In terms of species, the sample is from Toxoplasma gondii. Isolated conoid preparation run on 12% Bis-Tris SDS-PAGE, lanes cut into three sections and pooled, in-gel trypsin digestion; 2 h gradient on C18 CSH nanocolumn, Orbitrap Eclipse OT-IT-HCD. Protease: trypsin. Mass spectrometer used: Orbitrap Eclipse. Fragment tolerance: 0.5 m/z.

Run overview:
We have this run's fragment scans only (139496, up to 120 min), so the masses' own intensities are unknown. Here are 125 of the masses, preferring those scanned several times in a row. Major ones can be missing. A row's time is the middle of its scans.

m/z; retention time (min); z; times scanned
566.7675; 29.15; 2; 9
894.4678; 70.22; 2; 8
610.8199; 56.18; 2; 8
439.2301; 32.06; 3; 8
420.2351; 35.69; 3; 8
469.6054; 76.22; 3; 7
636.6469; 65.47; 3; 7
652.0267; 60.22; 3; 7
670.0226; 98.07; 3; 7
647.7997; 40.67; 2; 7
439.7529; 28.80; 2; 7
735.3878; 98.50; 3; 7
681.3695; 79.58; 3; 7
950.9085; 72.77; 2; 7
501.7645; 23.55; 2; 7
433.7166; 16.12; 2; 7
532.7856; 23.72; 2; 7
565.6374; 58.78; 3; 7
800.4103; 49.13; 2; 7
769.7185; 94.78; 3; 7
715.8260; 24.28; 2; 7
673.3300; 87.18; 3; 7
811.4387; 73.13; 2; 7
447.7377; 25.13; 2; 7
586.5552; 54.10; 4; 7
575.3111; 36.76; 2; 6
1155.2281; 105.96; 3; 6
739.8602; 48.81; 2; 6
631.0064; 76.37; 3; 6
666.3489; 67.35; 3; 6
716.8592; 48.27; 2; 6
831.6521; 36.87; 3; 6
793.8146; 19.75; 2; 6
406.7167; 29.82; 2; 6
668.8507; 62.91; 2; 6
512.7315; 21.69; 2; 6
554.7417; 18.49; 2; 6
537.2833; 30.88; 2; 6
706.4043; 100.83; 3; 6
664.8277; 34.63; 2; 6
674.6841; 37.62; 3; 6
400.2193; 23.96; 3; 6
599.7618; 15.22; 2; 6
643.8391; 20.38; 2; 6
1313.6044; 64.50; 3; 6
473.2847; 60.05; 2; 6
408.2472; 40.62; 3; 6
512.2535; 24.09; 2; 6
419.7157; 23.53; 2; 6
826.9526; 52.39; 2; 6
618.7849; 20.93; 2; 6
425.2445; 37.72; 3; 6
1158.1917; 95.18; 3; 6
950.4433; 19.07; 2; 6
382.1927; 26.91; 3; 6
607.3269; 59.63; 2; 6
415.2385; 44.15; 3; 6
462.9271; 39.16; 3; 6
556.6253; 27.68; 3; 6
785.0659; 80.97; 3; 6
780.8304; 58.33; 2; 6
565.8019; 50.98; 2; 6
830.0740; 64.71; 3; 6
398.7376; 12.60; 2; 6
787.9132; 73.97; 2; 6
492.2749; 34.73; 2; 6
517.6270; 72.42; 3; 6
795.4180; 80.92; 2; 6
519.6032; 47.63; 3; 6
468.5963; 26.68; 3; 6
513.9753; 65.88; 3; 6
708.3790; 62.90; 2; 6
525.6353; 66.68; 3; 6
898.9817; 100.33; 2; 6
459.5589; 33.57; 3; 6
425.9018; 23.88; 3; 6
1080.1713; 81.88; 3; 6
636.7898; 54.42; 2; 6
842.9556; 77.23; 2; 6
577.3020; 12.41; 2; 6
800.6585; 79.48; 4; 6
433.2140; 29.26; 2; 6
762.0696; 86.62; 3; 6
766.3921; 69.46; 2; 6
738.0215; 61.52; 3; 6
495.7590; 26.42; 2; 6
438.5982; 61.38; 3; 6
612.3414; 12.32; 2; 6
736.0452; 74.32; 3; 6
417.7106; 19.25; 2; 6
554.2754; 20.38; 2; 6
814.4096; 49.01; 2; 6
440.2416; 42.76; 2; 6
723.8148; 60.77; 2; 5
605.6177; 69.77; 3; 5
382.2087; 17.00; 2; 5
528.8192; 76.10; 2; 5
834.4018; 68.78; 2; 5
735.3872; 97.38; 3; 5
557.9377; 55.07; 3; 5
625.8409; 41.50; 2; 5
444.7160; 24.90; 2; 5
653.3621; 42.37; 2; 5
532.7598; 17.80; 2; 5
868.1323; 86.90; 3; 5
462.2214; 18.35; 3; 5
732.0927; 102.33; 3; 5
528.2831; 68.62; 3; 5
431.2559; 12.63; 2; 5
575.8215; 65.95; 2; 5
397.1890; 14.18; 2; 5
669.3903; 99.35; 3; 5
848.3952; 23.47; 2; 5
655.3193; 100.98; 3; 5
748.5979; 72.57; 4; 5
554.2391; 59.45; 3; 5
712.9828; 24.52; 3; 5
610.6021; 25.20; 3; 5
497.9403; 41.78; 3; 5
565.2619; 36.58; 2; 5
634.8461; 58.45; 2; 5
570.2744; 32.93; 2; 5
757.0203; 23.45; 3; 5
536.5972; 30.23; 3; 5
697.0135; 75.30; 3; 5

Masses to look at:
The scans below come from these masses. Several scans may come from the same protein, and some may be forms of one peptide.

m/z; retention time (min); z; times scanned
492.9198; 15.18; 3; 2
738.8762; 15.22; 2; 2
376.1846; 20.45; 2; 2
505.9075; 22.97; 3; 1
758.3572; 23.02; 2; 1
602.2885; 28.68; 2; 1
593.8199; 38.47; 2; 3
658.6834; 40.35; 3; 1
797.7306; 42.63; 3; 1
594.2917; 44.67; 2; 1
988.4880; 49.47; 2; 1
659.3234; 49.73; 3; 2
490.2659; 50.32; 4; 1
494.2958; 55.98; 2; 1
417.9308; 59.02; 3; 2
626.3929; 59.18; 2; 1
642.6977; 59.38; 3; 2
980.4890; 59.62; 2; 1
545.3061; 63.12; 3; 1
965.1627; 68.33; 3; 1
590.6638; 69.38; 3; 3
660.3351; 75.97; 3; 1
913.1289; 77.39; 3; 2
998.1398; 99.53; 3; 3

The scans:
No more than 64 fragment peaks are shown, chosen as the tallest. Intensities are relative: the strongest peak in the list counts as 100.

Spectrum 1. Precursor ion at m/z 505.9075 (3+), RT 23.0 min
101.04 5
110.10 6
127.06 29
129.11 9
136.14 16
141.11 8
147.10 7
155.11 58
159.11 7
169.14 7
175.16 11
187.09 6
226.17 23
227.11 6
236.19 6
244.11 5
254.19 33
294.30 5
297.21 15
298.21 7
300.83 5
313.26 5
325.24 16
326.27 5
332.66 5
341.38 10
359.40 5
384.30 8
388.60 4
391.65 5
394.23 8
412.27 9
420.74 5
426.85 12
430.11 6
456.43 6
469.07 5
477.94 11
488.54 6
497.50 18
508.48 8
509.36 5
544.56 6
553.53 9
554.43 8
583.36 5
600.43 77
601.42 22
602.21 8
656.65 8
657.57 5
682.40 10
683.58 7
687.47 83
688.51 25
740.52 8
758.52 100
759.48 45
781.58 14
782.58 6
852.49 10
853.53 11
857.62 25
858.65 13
Explained peaks:
175.16 y1
682.40 y5
781.58 y6
852.49 y7
426.85 y7++
508.48 y8++
187.09 b2
430.11 b4
169.14 b2-H2O
297.21 b3-H2O
412.27 b4-H2O
159.11 a2
136.14 Imm-Y
782.58 y6 M+1
Best hit: ADQDAYAVESYKR, probability 99%
From: Acetyl-CoA acetyltransferase (TGME49_301120, A0A125YTZ3)

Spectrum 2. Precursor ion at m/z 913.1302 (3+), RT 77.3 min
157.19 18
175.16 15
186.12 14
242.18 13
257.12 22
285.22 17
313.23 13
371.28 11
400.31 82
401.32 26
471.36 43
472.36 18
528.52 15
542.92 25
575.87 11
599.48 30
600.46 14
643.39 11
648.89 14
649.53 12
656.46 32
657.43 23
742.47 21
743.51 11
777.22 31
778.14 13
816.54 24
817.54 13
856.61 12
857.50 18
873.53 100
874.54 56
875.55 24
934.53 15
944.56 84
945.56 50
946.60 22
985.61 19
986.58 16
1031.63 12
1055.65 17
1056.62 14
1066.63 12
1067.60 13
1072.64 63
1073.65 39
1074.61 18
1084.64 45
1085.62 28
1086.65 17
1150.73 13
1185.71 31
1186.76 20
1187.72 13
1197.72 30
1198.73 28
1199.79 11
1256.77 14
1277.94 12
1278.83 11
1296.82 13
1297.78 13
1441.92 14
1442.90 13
Explained peaks:
175.16 y1
400.31 y3
471.36 y4
599.48 y5
656.46 y6
816.54 y7
873.53 y8
944.56 y9
1072.64 y10
1185.71 y11
1256.77 y12
1441.92 y14
242.18 b3
371.28 b4
643.39 b7
742.47 b8
857.50 b9
985.61 b10
1084.64 b11
542.92 b11++
1197.72 b12
1296.82 b13
648.89 b13++
777.22 b16++
157.19 y1-H2O
285.22 y2-H2O
1055.65 y10-NH3
1066.63 b11-H2O
1067.60 b11-NH3
401.32 y3 M+1
472.36 y4 M+1
600.46 y5 M+1
743.51 b8 M+1
817.54 y7 M+1
874.54 y8 M+1
945.56 y9 M+1
1056.62 y10-NH3 M+1
1073.65 y10 M+1
1085.62 b11 M+1
1186.76 y11 M+1
1198.73 b12 M+1
1442.90 y14 M+1
Best hit: AGIEGSQVDQVIVGQALQAGC[Carbamidomethyl]GQAPQR, probability 99%
From: Acetyl-CoA acetyltransferase (TGME49_301120, A0A125YTZ3)

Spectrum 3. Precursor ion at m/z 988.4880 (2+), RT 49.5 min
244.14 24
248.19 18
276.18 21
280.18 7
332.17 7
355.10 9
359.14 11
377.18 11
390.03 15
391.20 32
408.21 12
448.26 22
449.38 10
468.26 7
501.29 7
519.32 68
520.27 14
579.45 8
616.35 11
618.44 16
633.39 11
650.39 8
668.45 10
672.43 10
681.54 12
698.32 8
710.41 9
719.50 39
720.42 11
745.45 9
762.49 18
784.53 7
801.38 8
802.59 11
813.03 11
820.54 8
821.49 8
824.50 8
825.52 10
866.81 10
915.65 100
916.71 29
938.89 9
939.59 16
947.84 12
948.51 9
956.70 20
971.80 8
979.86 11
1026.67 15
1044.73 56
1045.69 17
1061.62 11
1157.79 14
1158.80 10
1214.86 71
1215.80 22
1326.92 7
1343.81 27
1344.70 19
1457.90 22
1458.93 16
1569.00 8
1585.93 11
Explained peaks:
248.19 y2
377.18 y3
448.26 y4
618.44 y6
719.50 y7
915.65 y9
1044.73 y10
1157.79 y11
579.45 y11++
1214.86 y12
1343.81 y13
672.43 y13++
1585.93 y15
244.14 b3
391.20 b4
633.39 b6
762.49 b7
1061.62 b10
1026.67 y10-H2O
1326.92 y13-NH3
1569.00 y15-NH3
784.53 y15-H2O++
616.35 b6-NH3
745.45 b7-NH3
801.38 b8-H2O
802.59 b8-NH3
519.32 y5 or b5
1457.90 y14 or b14
979.86 p-H2O++
720.42 y7 M+1
1045.69 y10 M+1
1158.80 y11 M+1
1215.80 y12 M+1
1344.70 y13 M+1
Best hit: SGVM[Oxidation]QNEGIEPVTVAAETK, probability 99%
From: Acetyl-CoA acetyltransferase (TGME49_301120, A0A125YTZ3)

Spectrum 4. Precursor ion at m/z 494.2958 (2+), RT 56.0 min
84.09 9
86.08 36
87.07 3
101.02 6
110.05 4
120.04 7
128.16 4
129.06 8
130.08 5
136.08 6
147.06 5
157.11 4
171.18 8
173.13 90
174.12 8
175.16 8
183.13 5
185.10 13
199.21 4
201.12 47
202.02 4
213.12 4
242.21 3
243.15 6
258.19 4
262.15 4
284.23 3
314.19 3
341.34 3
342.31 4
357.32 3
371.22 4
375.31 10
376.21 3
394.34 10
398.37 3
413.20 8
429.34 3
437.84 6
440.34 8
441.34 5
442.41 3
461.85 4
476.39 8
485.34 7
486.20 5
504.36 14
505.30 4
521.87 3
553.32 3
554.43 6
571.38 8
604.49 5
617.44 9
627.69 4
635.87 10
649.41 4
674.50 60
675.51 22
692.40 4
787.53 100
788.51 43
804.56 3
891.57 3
Explained peaks:
175.16 y1
262.15 y2
375.31 y3
504.36 y4
617.44 y5
674.50 y6
787.53 y7
394.34 y7++
201.12 b2
314.19 b3
371.22 b4
357.32 y3-H2O
183.13 b2-H2O
173.13 a2
86.08 Imm-L/I
376.21 y3 M+1
505.30 y4 M+1
675.51 y6 M+1
788.51 y7 M+1
Best hit: TVLGLEISR, probability 99%
From: Acetyl-CoA acetyltransferase (TGME49_301120, A0A125YTZ3)

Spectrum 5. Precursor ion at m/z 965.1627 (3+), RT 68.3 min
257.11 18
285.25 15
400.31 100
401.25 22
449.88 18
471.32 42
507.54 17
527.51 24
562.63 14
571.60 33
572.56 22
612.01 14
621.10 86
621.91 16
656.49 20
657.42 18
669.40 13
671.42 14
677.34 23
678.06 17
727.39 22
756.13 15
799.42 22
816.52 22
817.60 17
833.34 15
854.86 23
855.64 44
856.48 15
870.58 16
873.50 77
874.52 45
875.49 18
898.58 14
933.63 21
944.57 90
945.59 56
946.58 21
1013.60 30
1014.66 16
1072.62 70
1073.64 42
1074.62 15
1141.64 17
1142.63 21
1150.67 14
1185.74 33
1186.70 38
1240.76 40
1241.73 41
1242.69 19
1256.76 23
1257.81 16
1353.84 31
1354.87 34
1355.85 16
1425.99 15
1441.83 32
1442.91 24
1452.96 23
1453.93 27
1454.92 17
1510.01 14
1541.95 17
Relative to scan 2, this peptide measures about 156.10 Da heavier. The peaks in common include that scan's y6, y7, y8, y9, y10, y11, y12 and y14. Shifted by that mass: that scan's b4 to 527.51 (b5 here), b8 to 898.58 (b9 here), b9 to 1013.60 (b10 here), b10 to 1141.64 (b11 here), b11 to 1240.76 (b12 here).
Explained peaks:
400.31 y3
471.32 y4
656.49 y6
816.52 y7
873.50 y8
944.57 y9
1072.62 y10
1185.74 y11
1256.76 y12
1441.83 y14
285.25 b3
527.51 b5
671.42 b7
898.58 b9
449.88 b9++
1013.60 b10
507.54 b10++
1141.64 b11
571.60 b11++
1240.76 b12
621.10 b12++
1353.84 b13
1452.96 b14
727.39 b14++
1510.01 b15
870.58 a9
799.42 y7-NH3 or b8
401.25 y3 M+1
874.52 y8 M+1
945.59 y9 M+1
1014.66 b10 M+1
1073.64 y10 M+1
1257.81 y12 M+1
1442.91 y14 M+1
Best hit: RAGIEGSQVDQVIVGQALQAGC[Carbamidomethyl]GQAPQR, probability 99%
From: Acetyl-CoA acetyltransferase (TGME49_301120, A0A125YTZ3)

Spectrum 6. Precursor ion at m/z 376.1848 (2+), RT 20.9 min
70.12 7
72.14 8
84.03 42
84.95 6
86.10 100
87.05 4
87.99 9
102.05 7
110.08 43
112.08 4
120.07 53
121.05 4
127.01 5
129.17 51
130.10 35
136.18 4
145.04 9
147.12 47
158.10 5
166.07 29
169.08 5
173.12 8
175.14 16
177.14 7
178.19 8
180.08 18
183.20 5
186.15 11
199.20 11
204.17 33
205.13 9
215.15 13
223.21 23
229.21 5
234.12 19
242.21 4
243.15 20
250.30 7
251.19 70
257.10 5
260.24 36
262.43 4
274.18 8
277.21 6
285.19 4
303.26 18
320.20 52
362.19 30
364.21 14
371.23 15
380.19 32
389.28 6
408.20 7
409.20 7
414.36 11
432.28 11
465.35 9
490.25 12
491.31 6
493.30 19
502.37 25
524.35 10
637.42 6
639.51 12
Explained peaks:
147.12 y1
204.17 y2
303.26 y3
432.28 y4
173.12 b2
320.20 b3
129.17 y1-H2O
186.15 y2-H2O
285.19 y3-H2O
414.36 y4-H2O
87.99 a1
145.04 a2
72.14 Imm-V
120.07 Imm-F
Best hit: DGFEVGK, probability 95%
From: Pyruvate dehydrogenase complex subunit PDH-E3I (PDHE3I, S8GG49)

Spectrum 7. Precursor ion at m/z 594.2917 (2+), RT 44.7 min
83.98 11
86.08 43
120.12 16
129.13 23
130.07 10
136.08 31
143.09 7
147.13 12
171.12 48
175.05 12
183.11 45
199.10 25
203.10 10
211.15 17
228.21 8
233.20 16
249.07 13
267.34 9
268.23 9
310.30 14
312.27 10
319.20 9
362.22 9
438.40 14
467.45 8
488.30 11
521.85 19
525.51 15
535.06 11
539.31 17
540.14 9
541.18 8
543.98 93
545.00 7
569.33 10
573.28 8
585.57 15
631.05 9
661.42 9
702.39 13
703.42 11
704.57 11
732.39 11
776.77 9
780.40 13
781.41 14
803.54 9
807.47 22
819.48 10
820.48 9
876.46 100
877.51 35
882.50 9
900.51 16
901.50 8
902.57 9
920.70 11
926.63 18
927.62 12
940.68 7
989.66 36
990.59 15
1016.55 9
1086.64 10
Explained peaks:
147.13 y1
310.30 y2
438.40 y4
569.33 y5
732.39 y6
819.48 y7
876.46 y8
989.66 y9
1086.64 y10
543.98 y10++
199.10 b2
312.27 b3
807.47 b8
129.13 y1-H2O
171.12 a2
585.57 p-H2O++
86.08 Imm-L/I
136.08 Imm-Y
877.51 y8 M+1
990.59 y9 M+1
Best hit: TPIGSYMGAYK, probability 99%
From: Acetyl-CoA acetyltransferase (TGME49_301120, A0A125YTZ3)

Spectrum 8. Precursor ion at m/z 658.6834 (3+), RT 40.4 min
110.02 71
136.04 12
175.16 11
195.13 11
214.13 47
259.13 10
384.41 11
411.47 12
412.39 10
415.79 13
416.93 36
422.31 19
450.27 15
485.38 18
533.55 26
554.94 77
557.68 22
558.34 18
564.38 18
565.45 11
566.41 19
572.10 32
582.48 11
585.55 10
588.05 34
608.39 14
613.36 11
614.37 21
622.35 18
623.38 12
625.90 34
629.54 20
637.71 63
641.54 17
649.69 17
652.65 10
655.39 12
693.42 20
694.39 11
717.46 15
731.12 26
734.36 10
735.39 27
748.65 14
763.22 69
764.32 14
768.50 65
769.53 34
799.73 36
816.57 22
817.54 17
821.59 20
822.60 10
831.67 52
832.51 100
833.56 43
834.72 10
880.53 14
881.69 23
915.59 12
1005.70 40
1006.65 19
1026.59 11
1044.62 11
Explained peaks:
175.16 y1
622.35 y6
735.39 y7
832.51 y8
416.93 y8++
485.38 y9++
1026.59 y10
734.36 y15++
763.22 y16++
831.67 y17++
554.94 y17+++
588.05 y18+++
625.90 y19+++
214.13 b2
450.27 b4
564.38 b6
1005.70 b11
572.10 b12++
717.46 y7-H2O
422.31 a4
110.02 Imm-H
833.56 y8 M+1
1006.65 b11 M+1
Best hit: VNVHGGAISLGHPLGM[Oxidation]SGVR, probability 99%
From: Acetyl-CoA acetyltransferase (TGME49_301120, A0A125YTZ3)

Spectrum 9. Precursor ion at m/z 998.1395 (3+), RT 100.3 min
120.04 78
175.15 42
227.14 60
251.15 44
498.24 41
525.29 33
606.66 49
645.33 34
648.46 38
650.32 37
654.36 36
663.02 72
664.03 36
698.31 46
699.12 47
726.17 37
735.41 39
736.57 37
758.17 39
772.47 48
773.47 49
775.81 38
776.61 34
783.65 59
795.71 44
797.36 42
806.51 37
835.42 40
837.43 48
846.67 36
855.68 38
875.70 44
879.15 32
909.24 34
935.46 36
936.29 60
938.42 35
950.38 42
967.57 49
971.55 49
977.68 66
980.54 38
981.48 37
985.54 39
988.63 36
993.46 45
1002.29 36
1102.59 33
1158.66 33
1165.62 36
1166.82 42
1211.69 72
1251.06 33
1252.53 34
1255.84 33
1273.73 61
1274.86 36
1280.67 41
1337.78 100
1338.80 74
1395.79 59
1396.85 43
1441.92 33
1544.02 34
Explained peaks:
735.41 y7
806.51 y8
935.46 y9
1165.62 y11
1280.67 y12
1337.78 y13
726.17 y14++
1252.53 y23++
251.15 b2
650.32 b6
797.36 b7
985.54 b9
1211.69 b11
606.66 b11++
663.02 b12++
1395.79 b13
120.04 Imm-F
1338.80 y13 M+1
1396.85 b13 M+1
Best hit: HIPAAC[Carbamidomethyl]FTSPEIAFIGDTEEAAM[Oxidation]ELGAK, probability 99%
From: Pyruvate dehydrogenase complex subunit PDH-E3I (PDHE3I, S8GG49)

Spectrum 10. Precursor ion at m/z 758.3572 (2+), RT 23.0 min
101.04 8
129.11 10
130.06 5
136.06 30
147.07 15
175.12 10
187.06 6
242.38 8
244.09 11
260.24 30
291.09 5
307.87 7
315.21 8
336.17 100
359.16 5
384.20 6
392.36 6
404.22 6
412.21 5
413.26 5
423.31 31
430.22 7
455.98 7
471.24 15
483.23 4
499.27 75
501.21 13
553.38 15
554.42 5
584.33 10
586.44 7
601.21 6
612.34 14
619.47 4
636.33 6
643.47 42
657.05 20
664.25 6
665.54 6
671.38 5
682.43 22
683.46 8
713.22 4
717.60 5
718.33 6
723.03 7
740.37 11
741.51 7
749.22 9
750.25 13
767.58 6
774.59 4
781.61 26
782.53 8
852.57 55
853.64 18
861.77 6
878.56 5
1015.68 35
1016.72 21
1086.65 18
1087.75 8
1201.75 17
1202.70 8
Same neutral mass as scan 1, at another charge and at about the same time. Shared peaks include that scan's b2, b4, y1, y5, y6 and y7.
Explained peaks:
175.12 y1
553.38 y4
682.43 y5
781.61 y6
852.57 y7
1015.68 y8
1086.65 y9
1201.75 y10
723.03 y12++
187.06 b2
315.21 b3
430.22 b4
501.21 b5
664.25 b6
412.21 b4-H2O
413.26 b4-NH3
483.23 b5-H2O
718.33 b7-NH3
636.33 a6
749.22 p-H2O++
750.25 p-NH3++
136.06 Imm-Y
554.42 y4 M+1
683.46 y5 M+1
782.53 y6 M+1
853.64 y7 M+1
1016.72 y8 M+1
1087.75 y9 M+1
1202.70 y10 M+1
Best hit: ADQDAYAVESYKR, probability 99%
From: Acetyl-CoA acetyltransferase (TGME49_301120, A0A125YTZ3)

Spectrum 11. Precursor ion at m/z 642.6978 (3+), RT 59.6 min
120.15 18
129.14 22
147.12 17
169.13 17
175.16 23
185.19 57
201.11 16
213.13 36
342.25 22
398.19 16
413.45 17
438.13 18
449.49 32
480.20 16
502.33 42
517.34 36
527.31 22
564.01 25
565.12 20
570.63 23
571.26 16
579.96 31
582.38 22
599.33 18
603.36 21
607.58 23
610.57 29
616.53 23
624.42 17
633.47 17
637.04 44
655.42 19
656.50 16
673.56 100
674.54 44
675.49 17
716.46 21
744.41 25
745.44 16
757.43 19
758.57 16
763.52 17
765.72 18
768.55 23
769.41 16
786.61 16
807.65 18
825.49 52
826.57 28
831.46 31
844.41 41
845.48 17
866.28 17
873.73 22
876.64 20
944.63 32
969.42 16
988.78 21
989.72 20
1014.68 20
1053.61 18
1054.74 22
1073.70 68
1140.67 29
Explained peaks:
175.16 y1
517.34 y4
616.53 y5
673.56 y6
786.61 y7
873.73 y8
988.78 y9
579.96 y11++
655.42 b6
768.55 b7
825.49 b8
413.45 b8++
1053.61 b10
527.31 b10++
1140.67 b11
129.14 a1
876.64 b17++ or y17-H2O++
674.54 y6 M+1
826.57 b8 M+1
Best hit: RPNTEGLGLDSLGVTLKR, probability 99%
From: Pyruvate dehydrogenase complex subunit PDH-E3I (PDHE3I, S8GG49)

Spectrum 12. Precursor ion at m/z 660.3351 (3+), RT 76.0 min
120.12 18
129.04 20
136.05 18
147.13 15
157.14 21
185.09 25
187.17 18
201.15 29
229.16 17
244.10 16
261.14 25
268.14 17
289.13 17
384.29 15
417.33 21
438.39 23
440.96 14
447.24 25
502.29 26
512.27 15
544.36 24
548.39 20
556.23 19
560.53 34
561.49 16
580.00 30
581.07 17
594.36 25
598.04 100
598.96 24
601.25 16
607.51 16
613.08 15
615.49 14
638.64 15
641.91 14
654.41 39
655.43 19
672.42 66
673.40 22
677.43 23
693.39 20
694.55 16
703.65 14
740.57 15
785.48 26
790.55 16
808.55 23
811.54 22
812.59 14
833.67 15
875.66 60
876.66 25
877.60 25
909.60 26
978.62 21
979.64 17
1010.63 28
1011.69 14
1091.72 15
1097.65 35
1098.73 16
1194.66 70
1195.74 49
Explained peaks:
147.13 y1
261.14 y2
447.24 y4
594.36 y5
808.55 y7
909.60 y8
1010.63 y9
1097.65 y10
1194.66 y11
598.04 y11++
384.29 b4
544.36 b5
615.49 b6
672.42 b7
785.48 b8
790.55 y7-H2O
693.39 y6 or b14++
120.12 Imm-F
673.40 b7 M+1
1011.69 y9 M+1
1098.73 y10 M+1
1195.74 y11 M+1
Best hit: QAALC[Carbamidomethyl]AGIPSTTDVFSVNK, probability 99%
From: Acetyl-CoA acetyltransferase (TGME49_301120, A0A125YTZ3)

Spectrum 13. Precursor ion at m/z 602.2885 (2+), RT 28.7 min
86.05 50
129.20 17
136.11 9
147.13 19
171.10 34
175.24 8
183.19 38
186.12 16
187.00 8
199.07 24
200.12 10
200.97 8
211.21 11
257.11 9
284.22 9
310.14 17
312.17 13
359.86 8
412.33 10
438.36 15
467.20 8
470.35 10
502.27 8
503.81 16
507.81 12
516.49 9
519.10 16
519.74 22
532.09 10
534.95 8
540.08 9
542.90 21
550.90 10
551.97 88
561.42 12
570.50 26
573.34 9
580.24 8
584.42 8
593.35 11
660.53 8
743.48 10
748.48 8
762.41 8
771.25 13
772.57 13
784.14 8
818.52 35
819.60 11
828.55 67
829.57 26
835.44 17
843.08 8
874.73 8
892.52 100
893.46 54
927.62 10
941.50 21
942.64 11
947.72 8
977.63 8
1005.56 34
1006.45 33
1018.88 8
Compared with scan 7, the neutral mass is about 15.99 Da heavier. Recurring here: scan 7's b2, b3, y1, y2 and y4. Shifted by that mass, divided by the ion's charge: scan 7's y7 to 835.44, y8 to 892.52, y9 to 1005.56, y10++ to 551.97.
Explained peaks:
147.13 y1
310.14 y2
438.36 y4
835.44 y7
892.52 y8
1005.56 y9
551.97 y10++
199.07 b2
312.17 b3
129.20 y1-H2O
171.10 a2
284.22 a3
748.48 y6 or b7-H2O
593.35 p-H2O++
86.05 Imm-L/I
136.11 Imm-Y
893.46 y8 M+1
Best hit: TPIGSYM[Oxidation]GAYK, probability 99%
From: Acetyl-CoA acetyltransferase (TGME49_301120, A0A125YTZ3)

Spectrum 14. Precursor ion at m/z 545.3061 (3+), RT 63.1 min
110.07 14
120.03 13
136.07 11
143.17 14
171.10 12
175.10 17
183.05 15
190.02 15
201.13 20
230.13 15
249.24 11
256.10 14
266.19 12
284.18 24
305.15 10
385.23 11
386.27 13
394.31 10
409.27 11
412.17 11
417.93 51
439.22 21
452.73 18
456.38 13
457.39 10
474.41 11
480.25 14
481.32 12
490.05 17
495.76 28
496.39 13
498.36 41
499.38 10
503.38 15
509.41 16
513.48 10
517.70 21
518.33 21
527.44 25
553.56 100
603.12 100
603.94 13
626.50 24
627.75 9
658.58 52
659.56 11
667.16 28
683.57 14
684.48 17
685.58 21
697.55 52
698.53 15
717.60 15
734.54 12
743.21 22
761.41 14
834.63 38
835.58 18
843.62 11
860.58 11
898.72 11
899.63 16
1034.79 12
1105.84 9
Explained peaks:
175.10 y1
498.36 y4
626.50 y5
697.55 y6
834.63 y7
417.93 y7++
474.41 y8++
1034.79 y9
1105.84 y10
553.56 y10++
603.12 y11++
667.16 y12++
717.60 y13++
761.41 y14++
201.13 b2
183.05 b2-H2O
284.18 b3-H2O
412.17 b4-H2O
110.07 Imm-H
499.38 y4 M+1
698.53 y6 M+1
835.58 y7 M+1
Best hit: [Acetyl]-ASTQVASLHAQPLLR, probability 99%
From: Acetyl-CoA acetyltransferase (TGME49_301120, A0A125YTZ3)

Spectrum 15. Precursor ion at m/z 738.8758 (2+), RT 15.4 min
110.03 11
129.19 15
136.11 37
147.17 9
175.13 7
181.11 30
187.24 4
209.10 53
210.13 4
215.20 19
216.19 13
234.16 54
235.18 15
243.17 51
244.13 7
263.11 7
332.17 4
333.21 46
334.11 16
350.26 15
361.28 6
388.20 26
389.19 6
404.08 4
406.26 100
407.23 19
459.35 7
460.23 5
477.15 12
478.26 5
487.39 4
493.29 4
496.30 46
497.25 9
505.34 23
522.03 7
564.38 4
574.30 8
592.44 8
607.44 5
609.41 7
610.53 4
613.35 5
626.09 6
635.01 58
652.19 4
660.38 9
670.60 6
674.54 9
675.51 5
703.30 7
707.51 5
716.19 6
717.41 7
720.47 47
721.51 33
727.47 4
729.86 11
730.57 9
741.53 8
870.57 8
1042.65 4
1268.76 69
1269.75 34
Explained peaks:
175.13 y1
613.35 y5
741.53 y6
870.57 y7
493.29 y8++
1042.65 y9
522.03 y9++
1268.76 y11
635.01 y11++
670.60 y12++
209.10 b2
607.44 b6
181.11 a2
729.86 p-H2O++
1269.75 y11 M+1
Best hit: HAPEGDEKPEVIR, probability 99%
From: Pyruvate dehydrogenase complex subunit PDH-E3I (PDHE3I, S8GG49)

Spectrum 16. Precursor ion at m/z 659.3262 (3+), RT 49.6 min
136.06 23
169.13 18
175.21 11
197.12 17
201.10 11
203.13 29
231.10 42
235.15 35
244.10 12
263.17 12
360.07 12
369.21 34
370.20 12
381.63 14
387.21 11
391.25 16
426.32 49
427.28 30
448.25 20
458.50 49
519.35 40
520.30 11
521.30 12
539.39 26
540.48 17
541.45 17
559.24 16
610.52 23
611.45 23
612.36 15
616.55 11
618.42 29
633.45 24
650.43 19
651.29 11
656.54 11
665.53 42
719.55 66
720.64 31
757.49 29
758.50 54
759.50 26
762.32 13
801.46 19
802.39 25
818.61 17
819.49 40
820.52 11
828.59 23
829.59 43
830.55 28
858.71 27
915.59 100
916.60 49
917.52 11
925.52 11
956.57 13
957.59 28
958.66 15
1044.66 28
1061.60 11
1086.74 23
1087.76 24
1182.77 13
Same neutral mass as scan 3, in a different charge state and at about the same time. Shared peaks include scan 3's b4, b6, b7, b10, y4, y6, y7 and y10.
Explained peaks:
448.25 y4
618.42 y6
719.55 y7
818.61 y8
458.50 y9++
1044.66 y10
244.10 b3
391.25 b4
633.45 b6
762.32 b7
819.49 b8
1061.60 b10
802.39 b8-NH3
519.35 y5 or b5
801.46 b8-H2O or y8-NH3
915.59 y9 or b18++
720.64 y7 M+1
820.52 b8 M+1
Best hit: SGVM[Oxidation]QNEGIEPVTVAAETK, probability 99%
From: Acetyl-CoA acetyltransferase (TGME49_301120, A0A125YTZ3)

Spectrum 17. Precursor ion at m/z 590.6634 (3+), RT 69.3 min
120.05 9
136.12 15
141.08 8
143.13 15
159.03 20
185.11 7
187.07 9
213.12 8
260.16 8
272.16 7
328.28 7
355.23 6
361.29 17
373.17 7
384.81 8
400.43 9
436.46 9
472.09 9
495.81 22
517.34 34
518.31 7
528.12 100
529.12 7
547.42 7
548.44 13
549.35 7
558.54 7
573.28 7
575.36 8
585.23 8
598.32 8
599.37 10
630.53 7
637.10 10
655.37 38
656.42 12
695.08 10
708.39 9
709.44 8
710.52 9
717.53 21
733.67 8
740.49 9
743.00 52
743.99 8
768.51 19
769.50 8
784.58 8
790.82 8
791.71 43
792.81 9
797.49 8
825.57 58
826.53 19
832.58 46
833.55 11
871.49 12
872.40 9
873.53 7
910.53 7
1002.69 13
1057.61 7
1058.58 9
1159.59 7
Relative to scan 11, the neutral mass is about 156.10 Da lighter. Shared peaks include scan 11's b6, b7 and b8. Shifted by that mass: that scan's y4 to 361.29 (y3 here), y6 to 517.34 (y5 here), y7 to 630.53 (y6 here), y8 to 717.53 (y7 here), y9 to 832.58 (y8 here).
Explained peaks:
260.16 y2
361.29 y3
517.34 y5
630.53 y6
717.53 y7
832.58 y8
1002.69 y10
558.54 y11++
598.32 b5
655.37 b6
328.28 b6++
768.51 b7
384.81 b7++
825.57 b8
740.49 a7
656.42 b6 M+1
769.50 b7 M+1
826.53 b8 M+1
833.55 y8 M+1
Best hit: RPNTEGLGLDSLGVTLK, probability 99%
From: Pyruvate dehydrogenase complex subunit PDH-E3I (PDHE3I, S8GG49)

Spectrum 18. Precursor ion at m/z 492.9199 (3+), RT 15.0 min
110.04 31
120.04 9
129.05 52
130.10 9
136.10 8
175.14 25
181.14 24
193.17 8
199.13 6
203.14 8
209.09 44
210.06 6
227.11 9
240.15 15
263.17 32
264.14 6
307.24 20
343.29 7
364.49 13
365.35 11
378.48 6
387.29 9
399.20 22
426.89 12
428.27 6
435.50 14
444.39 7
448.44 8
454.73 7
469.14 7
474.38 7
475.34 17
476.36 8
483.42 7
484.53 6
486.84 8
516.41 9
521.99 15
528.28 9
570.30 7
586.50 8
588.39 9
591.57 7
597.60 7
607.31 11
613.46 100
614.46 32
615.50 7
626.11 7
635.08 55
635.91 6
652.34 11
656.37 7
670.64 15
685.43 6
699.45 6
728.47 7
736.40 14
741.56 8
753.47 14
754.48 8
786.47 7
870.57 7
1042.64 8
Same neutral mass as scan 15, in a different charge state and at about the same time. The peaks in common include scan 15's y1, y5, y6, y7, y9, y9++, y11++ and y12++.
Explained peaks:
175.14 y1
387.29 y3
516.41 y4
613.46 y5
307.24 y5++
741.56 y6
870.57 y7
1042.64 y9
521.99 y9++
635.08 y11++
670.64 y12++
209.09 b2
607.31 b6
736.40 b7
364.49 b10+++
426.89 y7-H2O++
181.14 a2
586.50 y10++ or b11-H2O++
110.04 Imm-H
614.46 y5 M+1
Best hit: HAPEGDEKPEVIR, probability 99%
From: Pyruvate dehydrogenase complex subunit PDH-E3I (PDHE3I, S8GG49)

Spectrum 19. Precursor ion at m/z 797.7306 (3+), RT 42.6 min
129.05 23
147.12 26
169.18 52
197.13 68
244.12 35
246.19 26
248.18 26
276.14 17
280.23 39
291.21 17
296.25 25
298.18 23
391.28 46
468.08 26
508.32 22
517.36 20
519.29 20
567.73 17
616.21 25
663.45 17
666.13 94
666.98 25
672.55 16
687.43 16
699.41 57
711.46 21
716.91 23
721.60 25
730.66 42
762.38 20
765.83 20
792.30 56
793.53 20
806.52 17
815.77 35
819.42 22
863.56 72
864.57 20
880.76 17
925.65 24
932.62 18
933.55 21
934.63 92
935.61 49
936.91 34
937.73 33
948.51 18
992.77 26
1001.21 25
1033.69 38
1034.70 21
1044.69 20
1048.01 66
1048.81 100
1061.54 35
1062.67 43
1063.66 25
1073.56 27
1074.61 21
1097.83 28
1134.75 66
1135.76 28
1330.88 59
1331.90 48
Relative to scan 3, the neutral mass is about 415.21 Da heavier. The peaks in common include scan 3's b3, b4, b7, b10 and y2. Shifted by that mass: that scan's y4 to 863.56 (y8 here), y6 to 1033.69 (y10 here), y7 to 1134.75 (y11 here), y9 to 1330.88 (y13 here).
Explained peaks:
147.12 y1
248.18 y2
663.45 y6
863.56 y8
934.63 y9
468.08 y9++
1033.69 y10
517.36 y10++
1134.75 y11
567.73 y11++
1330.88 y13
666.13 y13++
730.66 y14++
815.77 y16++
936.91 y18++
1001.21 y19++
716.91 y20+++
244.12 b3
391.28 b4
519.29 b5
762.38 b7
819.42 b8
932.62 b9
1061.54 b10
721.60 y14-H2O++
806.52 y16-H2O++
864.57 y8 M+1
935.61 y9 M+1
1034.70 y10 M+1
1135.76 y11 M+1
1331.90 y13 M+1
Best hit: SGVM[Oxidation]QNEGIEPVTVAAETKGETK, probability 99%
From: Acetyl-CoA acetyltransferase (TGME49_301120, A0A125YTZ3)

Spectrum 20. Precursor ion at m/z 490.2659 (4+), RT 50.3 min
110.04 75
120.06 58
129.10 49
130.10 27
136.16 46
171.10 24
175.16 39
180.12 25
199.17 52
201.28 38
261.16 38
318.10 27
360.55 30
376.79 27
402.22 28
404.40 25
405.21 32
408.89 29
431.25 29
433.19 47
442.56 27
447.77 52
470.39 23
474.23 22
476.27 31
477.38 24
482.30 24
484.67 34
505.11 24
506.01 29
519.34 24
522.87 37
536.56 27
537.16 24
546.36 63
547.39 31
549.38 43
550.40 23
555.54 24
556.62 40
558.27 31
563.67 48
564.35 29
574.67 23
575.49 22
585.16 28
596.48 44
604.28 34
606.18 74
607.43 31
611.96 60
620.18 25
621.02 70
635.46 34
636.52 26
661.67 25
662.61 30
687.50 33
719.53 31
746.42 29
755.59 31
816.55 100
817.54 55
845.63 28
Against scan 8, the neutral mass is about 15.99 Da lighter. Shared peaks include scan 8's b6 and y1. Shifted by that mass, divided by the ion's charge: that scan's y7 to 719.53, y8 to 816.55, y8++ to 408.89.
Explained peaks:
175.16 y1
549.38 y5
719.53 y7
360.55 y7++
816.55 y8
408.89 y8++
506.01 y10++
606.18 y12++
404.40 y12+++
662.61 y13++
564.35 b6
635.46 b7
546.36 b6-H2O
110.04 Imm-H
817.54 y8 M+1
Best hit: VNVHGGAISLGHPLGMSGVR, probability 99%
From: Acetyl-CoA acetyltransferase (TGME49_301120, A0A125YTZ3)

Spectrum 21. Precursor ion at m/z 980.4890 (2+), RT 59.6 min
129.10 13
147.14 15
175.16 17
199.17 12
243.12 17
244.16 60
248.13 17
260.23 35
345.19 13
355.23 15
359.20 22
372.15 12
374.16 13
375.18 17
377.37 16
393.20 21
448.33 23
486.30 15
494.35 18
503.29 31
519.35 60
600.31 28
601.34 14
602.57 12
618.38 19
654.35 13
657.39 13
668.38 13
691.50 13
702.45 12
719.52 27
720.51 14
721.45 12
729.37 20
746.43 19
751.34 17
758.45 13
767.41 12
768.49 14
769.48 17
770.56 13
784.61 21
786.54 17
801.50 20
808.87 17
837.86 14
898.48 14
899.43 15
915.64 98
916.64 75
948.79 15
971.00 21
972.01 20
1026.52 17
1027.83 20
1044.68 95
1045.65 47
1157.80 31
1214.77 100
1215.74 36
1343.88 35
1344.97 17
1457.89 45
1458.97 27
Relative to scan 16, the neutral mass is about 15.99 Da lighter. Shared peaks include that scan's b3, y4, y6, y7 and y10. Moved by the same mass: that scan's b4 to 375.18, b7 to 746.43.
Explained peaks:
147.14 y1
248.13 y2
377.37 y3
448.33 y4
519.35 y5
618.38 y6
719.52 y7
915.64 y9
1044.68 y10
1157.80 y11
1214.77 y12
1343.88 y13
1457.89 y14
244.16 b3
375.18 b4
503.29 b5
746.43 b7
702.45 y7-NH3
801.50 y8-NH3
486.30 b5-NH3
600.31 b6-NH3
729.37 b7-NH3
786.54 b8-NH3
898.48 b9-H2O
601.34 b6-NH3 M+1
720.51 y7 M+1
1215.74 y12 M+1
1344.97 y13 M+1
1458.97 y14 M+1
Best hit: SGVMQNEGIEPVTVAAETK, probability 99%
From: Acetyl-CoA acetyltransferase (TGME49_301120, A0A125YTZ3)

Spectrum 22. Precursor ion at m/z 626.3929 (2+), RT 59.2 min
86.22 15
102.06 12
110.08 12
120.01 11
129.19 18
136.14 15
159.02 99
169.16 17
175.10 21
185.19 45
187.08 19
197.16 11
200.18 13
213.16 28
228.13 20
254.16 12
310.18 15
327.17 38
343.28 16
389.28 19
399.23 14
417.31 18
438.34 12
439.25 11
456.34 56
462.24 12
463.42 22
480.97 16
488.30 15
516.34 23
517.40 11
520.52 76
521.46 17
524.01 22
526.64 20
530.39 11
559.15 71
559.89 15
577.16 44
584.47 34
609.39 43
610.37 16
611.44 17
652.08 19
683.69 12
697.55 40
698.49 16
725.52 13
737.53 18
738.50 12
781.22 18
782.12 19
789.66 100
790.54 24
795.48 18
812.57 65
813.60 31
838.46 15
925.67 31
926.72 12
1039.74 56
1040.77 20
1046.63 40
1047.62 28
Explained peaks:
175.10 y1
456.34 y4
584.47 y5
697.55 y6
812.57 y7
925.67 y8
463.42 y8++
1039.74 y9
520.52 y9++
577.16 y10++
213.16 b2
327.17 b3
228.13 y2-H2O
438.34 y4-H2O
310.18 b3-NH3
185.19 a2
86.22 Imm-L/I
698.49 y6 M+1
813.60 y7 M+1
926.72 y8 M+1
1040.77 y9 M+1
Best hit: VLNLDIKPLAR, probability 99%
From: Acetyl-CoA acetyltransferase (TGME49_301120, A0A125YTZ3)

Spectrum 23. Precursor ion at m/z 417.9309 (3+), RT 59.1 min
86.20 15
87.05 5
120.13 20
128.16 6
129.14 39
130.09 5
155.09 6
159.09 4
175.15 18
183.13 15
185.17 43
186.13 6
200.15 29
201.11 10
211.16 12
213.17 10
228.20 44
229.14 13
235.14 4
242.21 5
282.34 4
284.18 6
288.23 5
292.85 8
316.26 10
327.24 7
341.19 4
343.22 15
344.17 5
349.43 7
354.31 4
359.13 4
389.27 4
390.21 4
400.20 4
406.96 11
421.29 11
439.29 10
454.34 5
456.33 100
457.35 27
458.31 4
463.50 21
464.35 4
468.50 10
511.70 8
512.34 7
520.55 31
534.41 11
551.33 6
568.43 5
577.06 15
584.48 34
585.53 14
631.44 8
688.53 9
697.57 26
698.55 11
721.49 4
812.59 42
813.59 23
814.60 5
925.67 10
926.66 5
The same neutral mass as scan 22, in a different charge state and at about the same time. Shared peaks include scan 22's y4, y5, y6, y7, y8, y8++, y9++ and y10++.
Explained peaks:
175.15 y1
456.33 y4
584.48 y5
292.85 y5++
697.57 y6
349.43 y6++
812.59 y7
406.96 y7++
925.67 y8
463.50 y8++
520.55 y9++
577.06 y10++
213.17 b2
327.24 b3
228.20 y2-H2O
454.34 y8-H2O++
185.17 a2
86.20 Imm-L/I
457.35 y4 M+1
585.53 y5 M+1
698.55 y6 M+1
813.59 y7 M+1
926.66 y8 M+1
Best hit: VLNLDIKPLAR, probability 99%
From: Acetyl-CoA acetyltransferase (TGME49_301120, A0A125YTZ3)

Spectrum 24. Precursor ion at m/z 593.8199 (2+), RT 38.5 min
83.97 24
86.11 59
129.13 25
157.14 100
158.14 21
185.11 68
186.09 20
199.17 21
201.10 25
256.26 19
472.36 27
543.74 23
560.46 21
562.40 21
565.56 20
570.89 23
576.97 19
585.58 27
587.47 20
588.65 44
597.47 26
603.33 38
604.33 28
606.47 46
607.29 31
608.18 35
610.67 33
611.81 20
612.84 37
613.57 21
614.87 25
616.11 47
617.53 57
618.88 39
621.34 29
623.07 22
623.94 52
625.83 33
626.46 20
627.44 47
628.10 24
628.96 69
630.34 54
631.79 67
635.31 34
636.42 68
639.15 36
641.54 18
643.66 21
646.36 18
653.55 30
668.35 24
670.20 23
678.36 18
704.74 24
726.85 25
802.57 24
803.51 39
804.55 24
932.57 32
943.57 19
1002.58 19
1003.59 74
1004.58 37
Explained peaks:
616.11 y6
802.57 y8
1002.58 y10
185.11 b2
256.26 b3
628.10 b7
129.13 y1-H2O
157.14 a2
86.11 Imm-L/I
Best hit: AIAEGEGEGILK, probability 90%
From: Pyruvate dehydrogenase complex subunit PDH-E3I (PDHE3I, S8GG49)

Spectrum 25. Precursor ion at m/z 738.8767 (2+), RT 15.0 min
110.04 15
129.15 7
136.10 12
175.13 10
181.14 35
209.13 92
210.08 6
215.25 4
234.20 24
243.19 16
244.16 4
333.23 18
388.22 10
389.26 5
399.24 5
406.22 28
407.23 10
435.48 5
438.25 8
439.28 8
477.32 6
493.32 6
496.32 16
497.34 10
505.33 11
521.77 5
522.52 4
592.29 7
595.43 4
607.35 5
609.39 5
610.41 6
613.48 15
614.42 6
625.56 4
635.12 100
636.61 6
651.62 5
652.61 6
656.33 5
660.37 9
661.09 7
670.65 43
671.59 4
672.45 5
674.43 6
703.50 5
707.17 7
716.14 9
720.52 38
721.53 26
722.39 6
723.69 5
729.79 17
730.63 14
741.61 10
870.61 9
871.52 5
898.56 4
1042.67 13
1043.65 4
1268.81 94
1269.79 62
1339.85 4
The same neutral mass as scan 18, in a different charge state and at about the same time. The peaks in common include scan 18's b6, y1, y5, y6, y7, y9, y11++ and y12++.
Explained peaks:
175.13 y1
613.48 y5
741.61 y6
870.61 y7
493.32 y8++
1042.67 y9
1268.81 y11
635.12 y11++
1339.85 y12
670.65 y12++
209.13 b2
435.48 b4
607.35 b6
723.69 y6-H2O
181.14 a2
729.79 p-H2O++
614.42 y5 M+1
871.52 y7 M+1
1043.65 y9 M+1
1269.79 y11 M+1
Best hit: HAPEGDEKPEVIR, probability 99%
From: Pyruvate dehydrogenase complex subunit PDH-E3I (PDHE3I, S8GG49)

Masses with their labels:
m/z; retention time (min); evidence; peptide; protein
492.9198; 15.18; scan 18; HAPEGDEKPEVIR; PDHE3I
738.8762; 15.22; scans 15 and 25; HAPEGDEKPEVIR; PDHE3I
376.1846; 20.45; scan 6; DGFEVGK; PDHE3I
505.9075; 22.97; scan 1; ADQDAYAVESYKR; Acetyl-CoA acetyltransferase (A0A125YTZ3)
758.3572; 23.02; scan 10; ADQDAYAVESYKR; Acetyl-CoA acetyltransferase (A0A125YTZ3)
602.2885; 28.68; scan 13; TPIGSYM[Oxidation]GAYK; Acetyl-CoA acetyltransferase (A0A125YTZ3)
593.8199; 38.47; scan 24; AIAEGEGEGILK; PDHE3I
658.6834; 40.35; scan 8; VNVHGGAISLGHPLGM[Oxidation]SGVR; Acetyl-CoA acetyltransferase (A0A125YTZ3)
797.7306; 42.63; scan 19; SGVM[Oxidation]QNEGIEPVTVAAETKGETK; Acetyl-CoA acetyltransferase (A0A125YTZ3)
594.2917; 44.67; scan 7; TPIGSYMGAYK; Acetyl-CoA acetyltransferase (A0A125YTZ3)
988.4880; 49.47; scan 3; SGVM[Oxidation]QNEGIEPVTVAAETK; Acetyl-CoA acetyltransferase (A0A125YTZ3)
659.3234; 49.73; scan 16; SGVM[Oxidation]QNEGIEPVTVAAETK; Acetyl-CoA acetyltransferase (A0A125YTZ3)
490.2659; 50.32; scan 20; VNVHGGAISLGHPLGMSGVR; Acetyl-CoA acetyltransferase (A0A125YTZ3)
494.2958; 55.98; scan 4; TVLGLEISR; Acetyl-CoA acetyltransferase (A0A125YTZ3)
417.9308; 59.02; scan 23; VLNLDIKPLAR; Acetyl-CoA acetyltransferase (A0A125YTZ3)
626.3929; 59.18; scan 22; VLNLDIKPLAR; Acetyl-CoA acetyltransferase (A0A125YTZ3)
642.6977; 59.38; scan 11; RPNTEGLGLDSLGVTLKR; PDHE3I
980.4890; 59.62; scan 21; SGVMQNEGIEPVTVAAETK; Acetyl-CoA acetyltransferase (A0A125YTZ3)
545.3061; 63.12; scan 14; [Acetyl]-ASTQVASLHAQPLLR; Acetyl-CoA acetyltransferase (A0A125YTZ3)
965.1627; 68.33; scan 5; RAGIEGSQVDQVIVGQALQAGC[Carbamidomethyl]GQAPQR; Acetyl-CoA acetyltransferase (A0A125YTZ3)
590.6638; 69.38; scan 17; RPNTEGLGLDSLGVTLK; PDHE3I
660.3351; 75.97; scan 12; QAALC[Carbamidomethyl]AGIPSTTDVFSVNK; Acetyl-CoA acetyltransferase (A0A125YTZ3)
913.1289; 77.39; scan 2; AGIEGSQVDQVIVGQALQAGC[Carbamidomethyl]GQAPQR; Acetyl-CoA acetyltransferase (A0A125YTZ3)
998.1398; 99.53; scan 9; HIPAAC[Carbamidomethyl]FTSPEIAFIGDTEEAAM[Oxidation]ELGAK; PDHE3I

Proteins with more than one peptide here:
- Scans 1, 2, 3, 4, 5, 7, 8, 10, 12, 13, 14, 16, 19, 20, 21, 22 and 23: 11 peptides of Acetyl-CoA acetyltransferase (TGME49_301120, A0A125YTZ3). These scans cover residues 2-16, 31-41, 59-105, 184-205, 212-234, 287-297 and 358-377 of its 413 residues.
- Scans 6, 9, 11, 15, 17, 18, 24 and 25: 6 peptides of Pyruvate dehydrogenase complex subunit PDH-E3I (PDHE3I, S8GG49). These scans cover residues 431-448, 463-475, 515-549 and 560-571 of its 638 residues.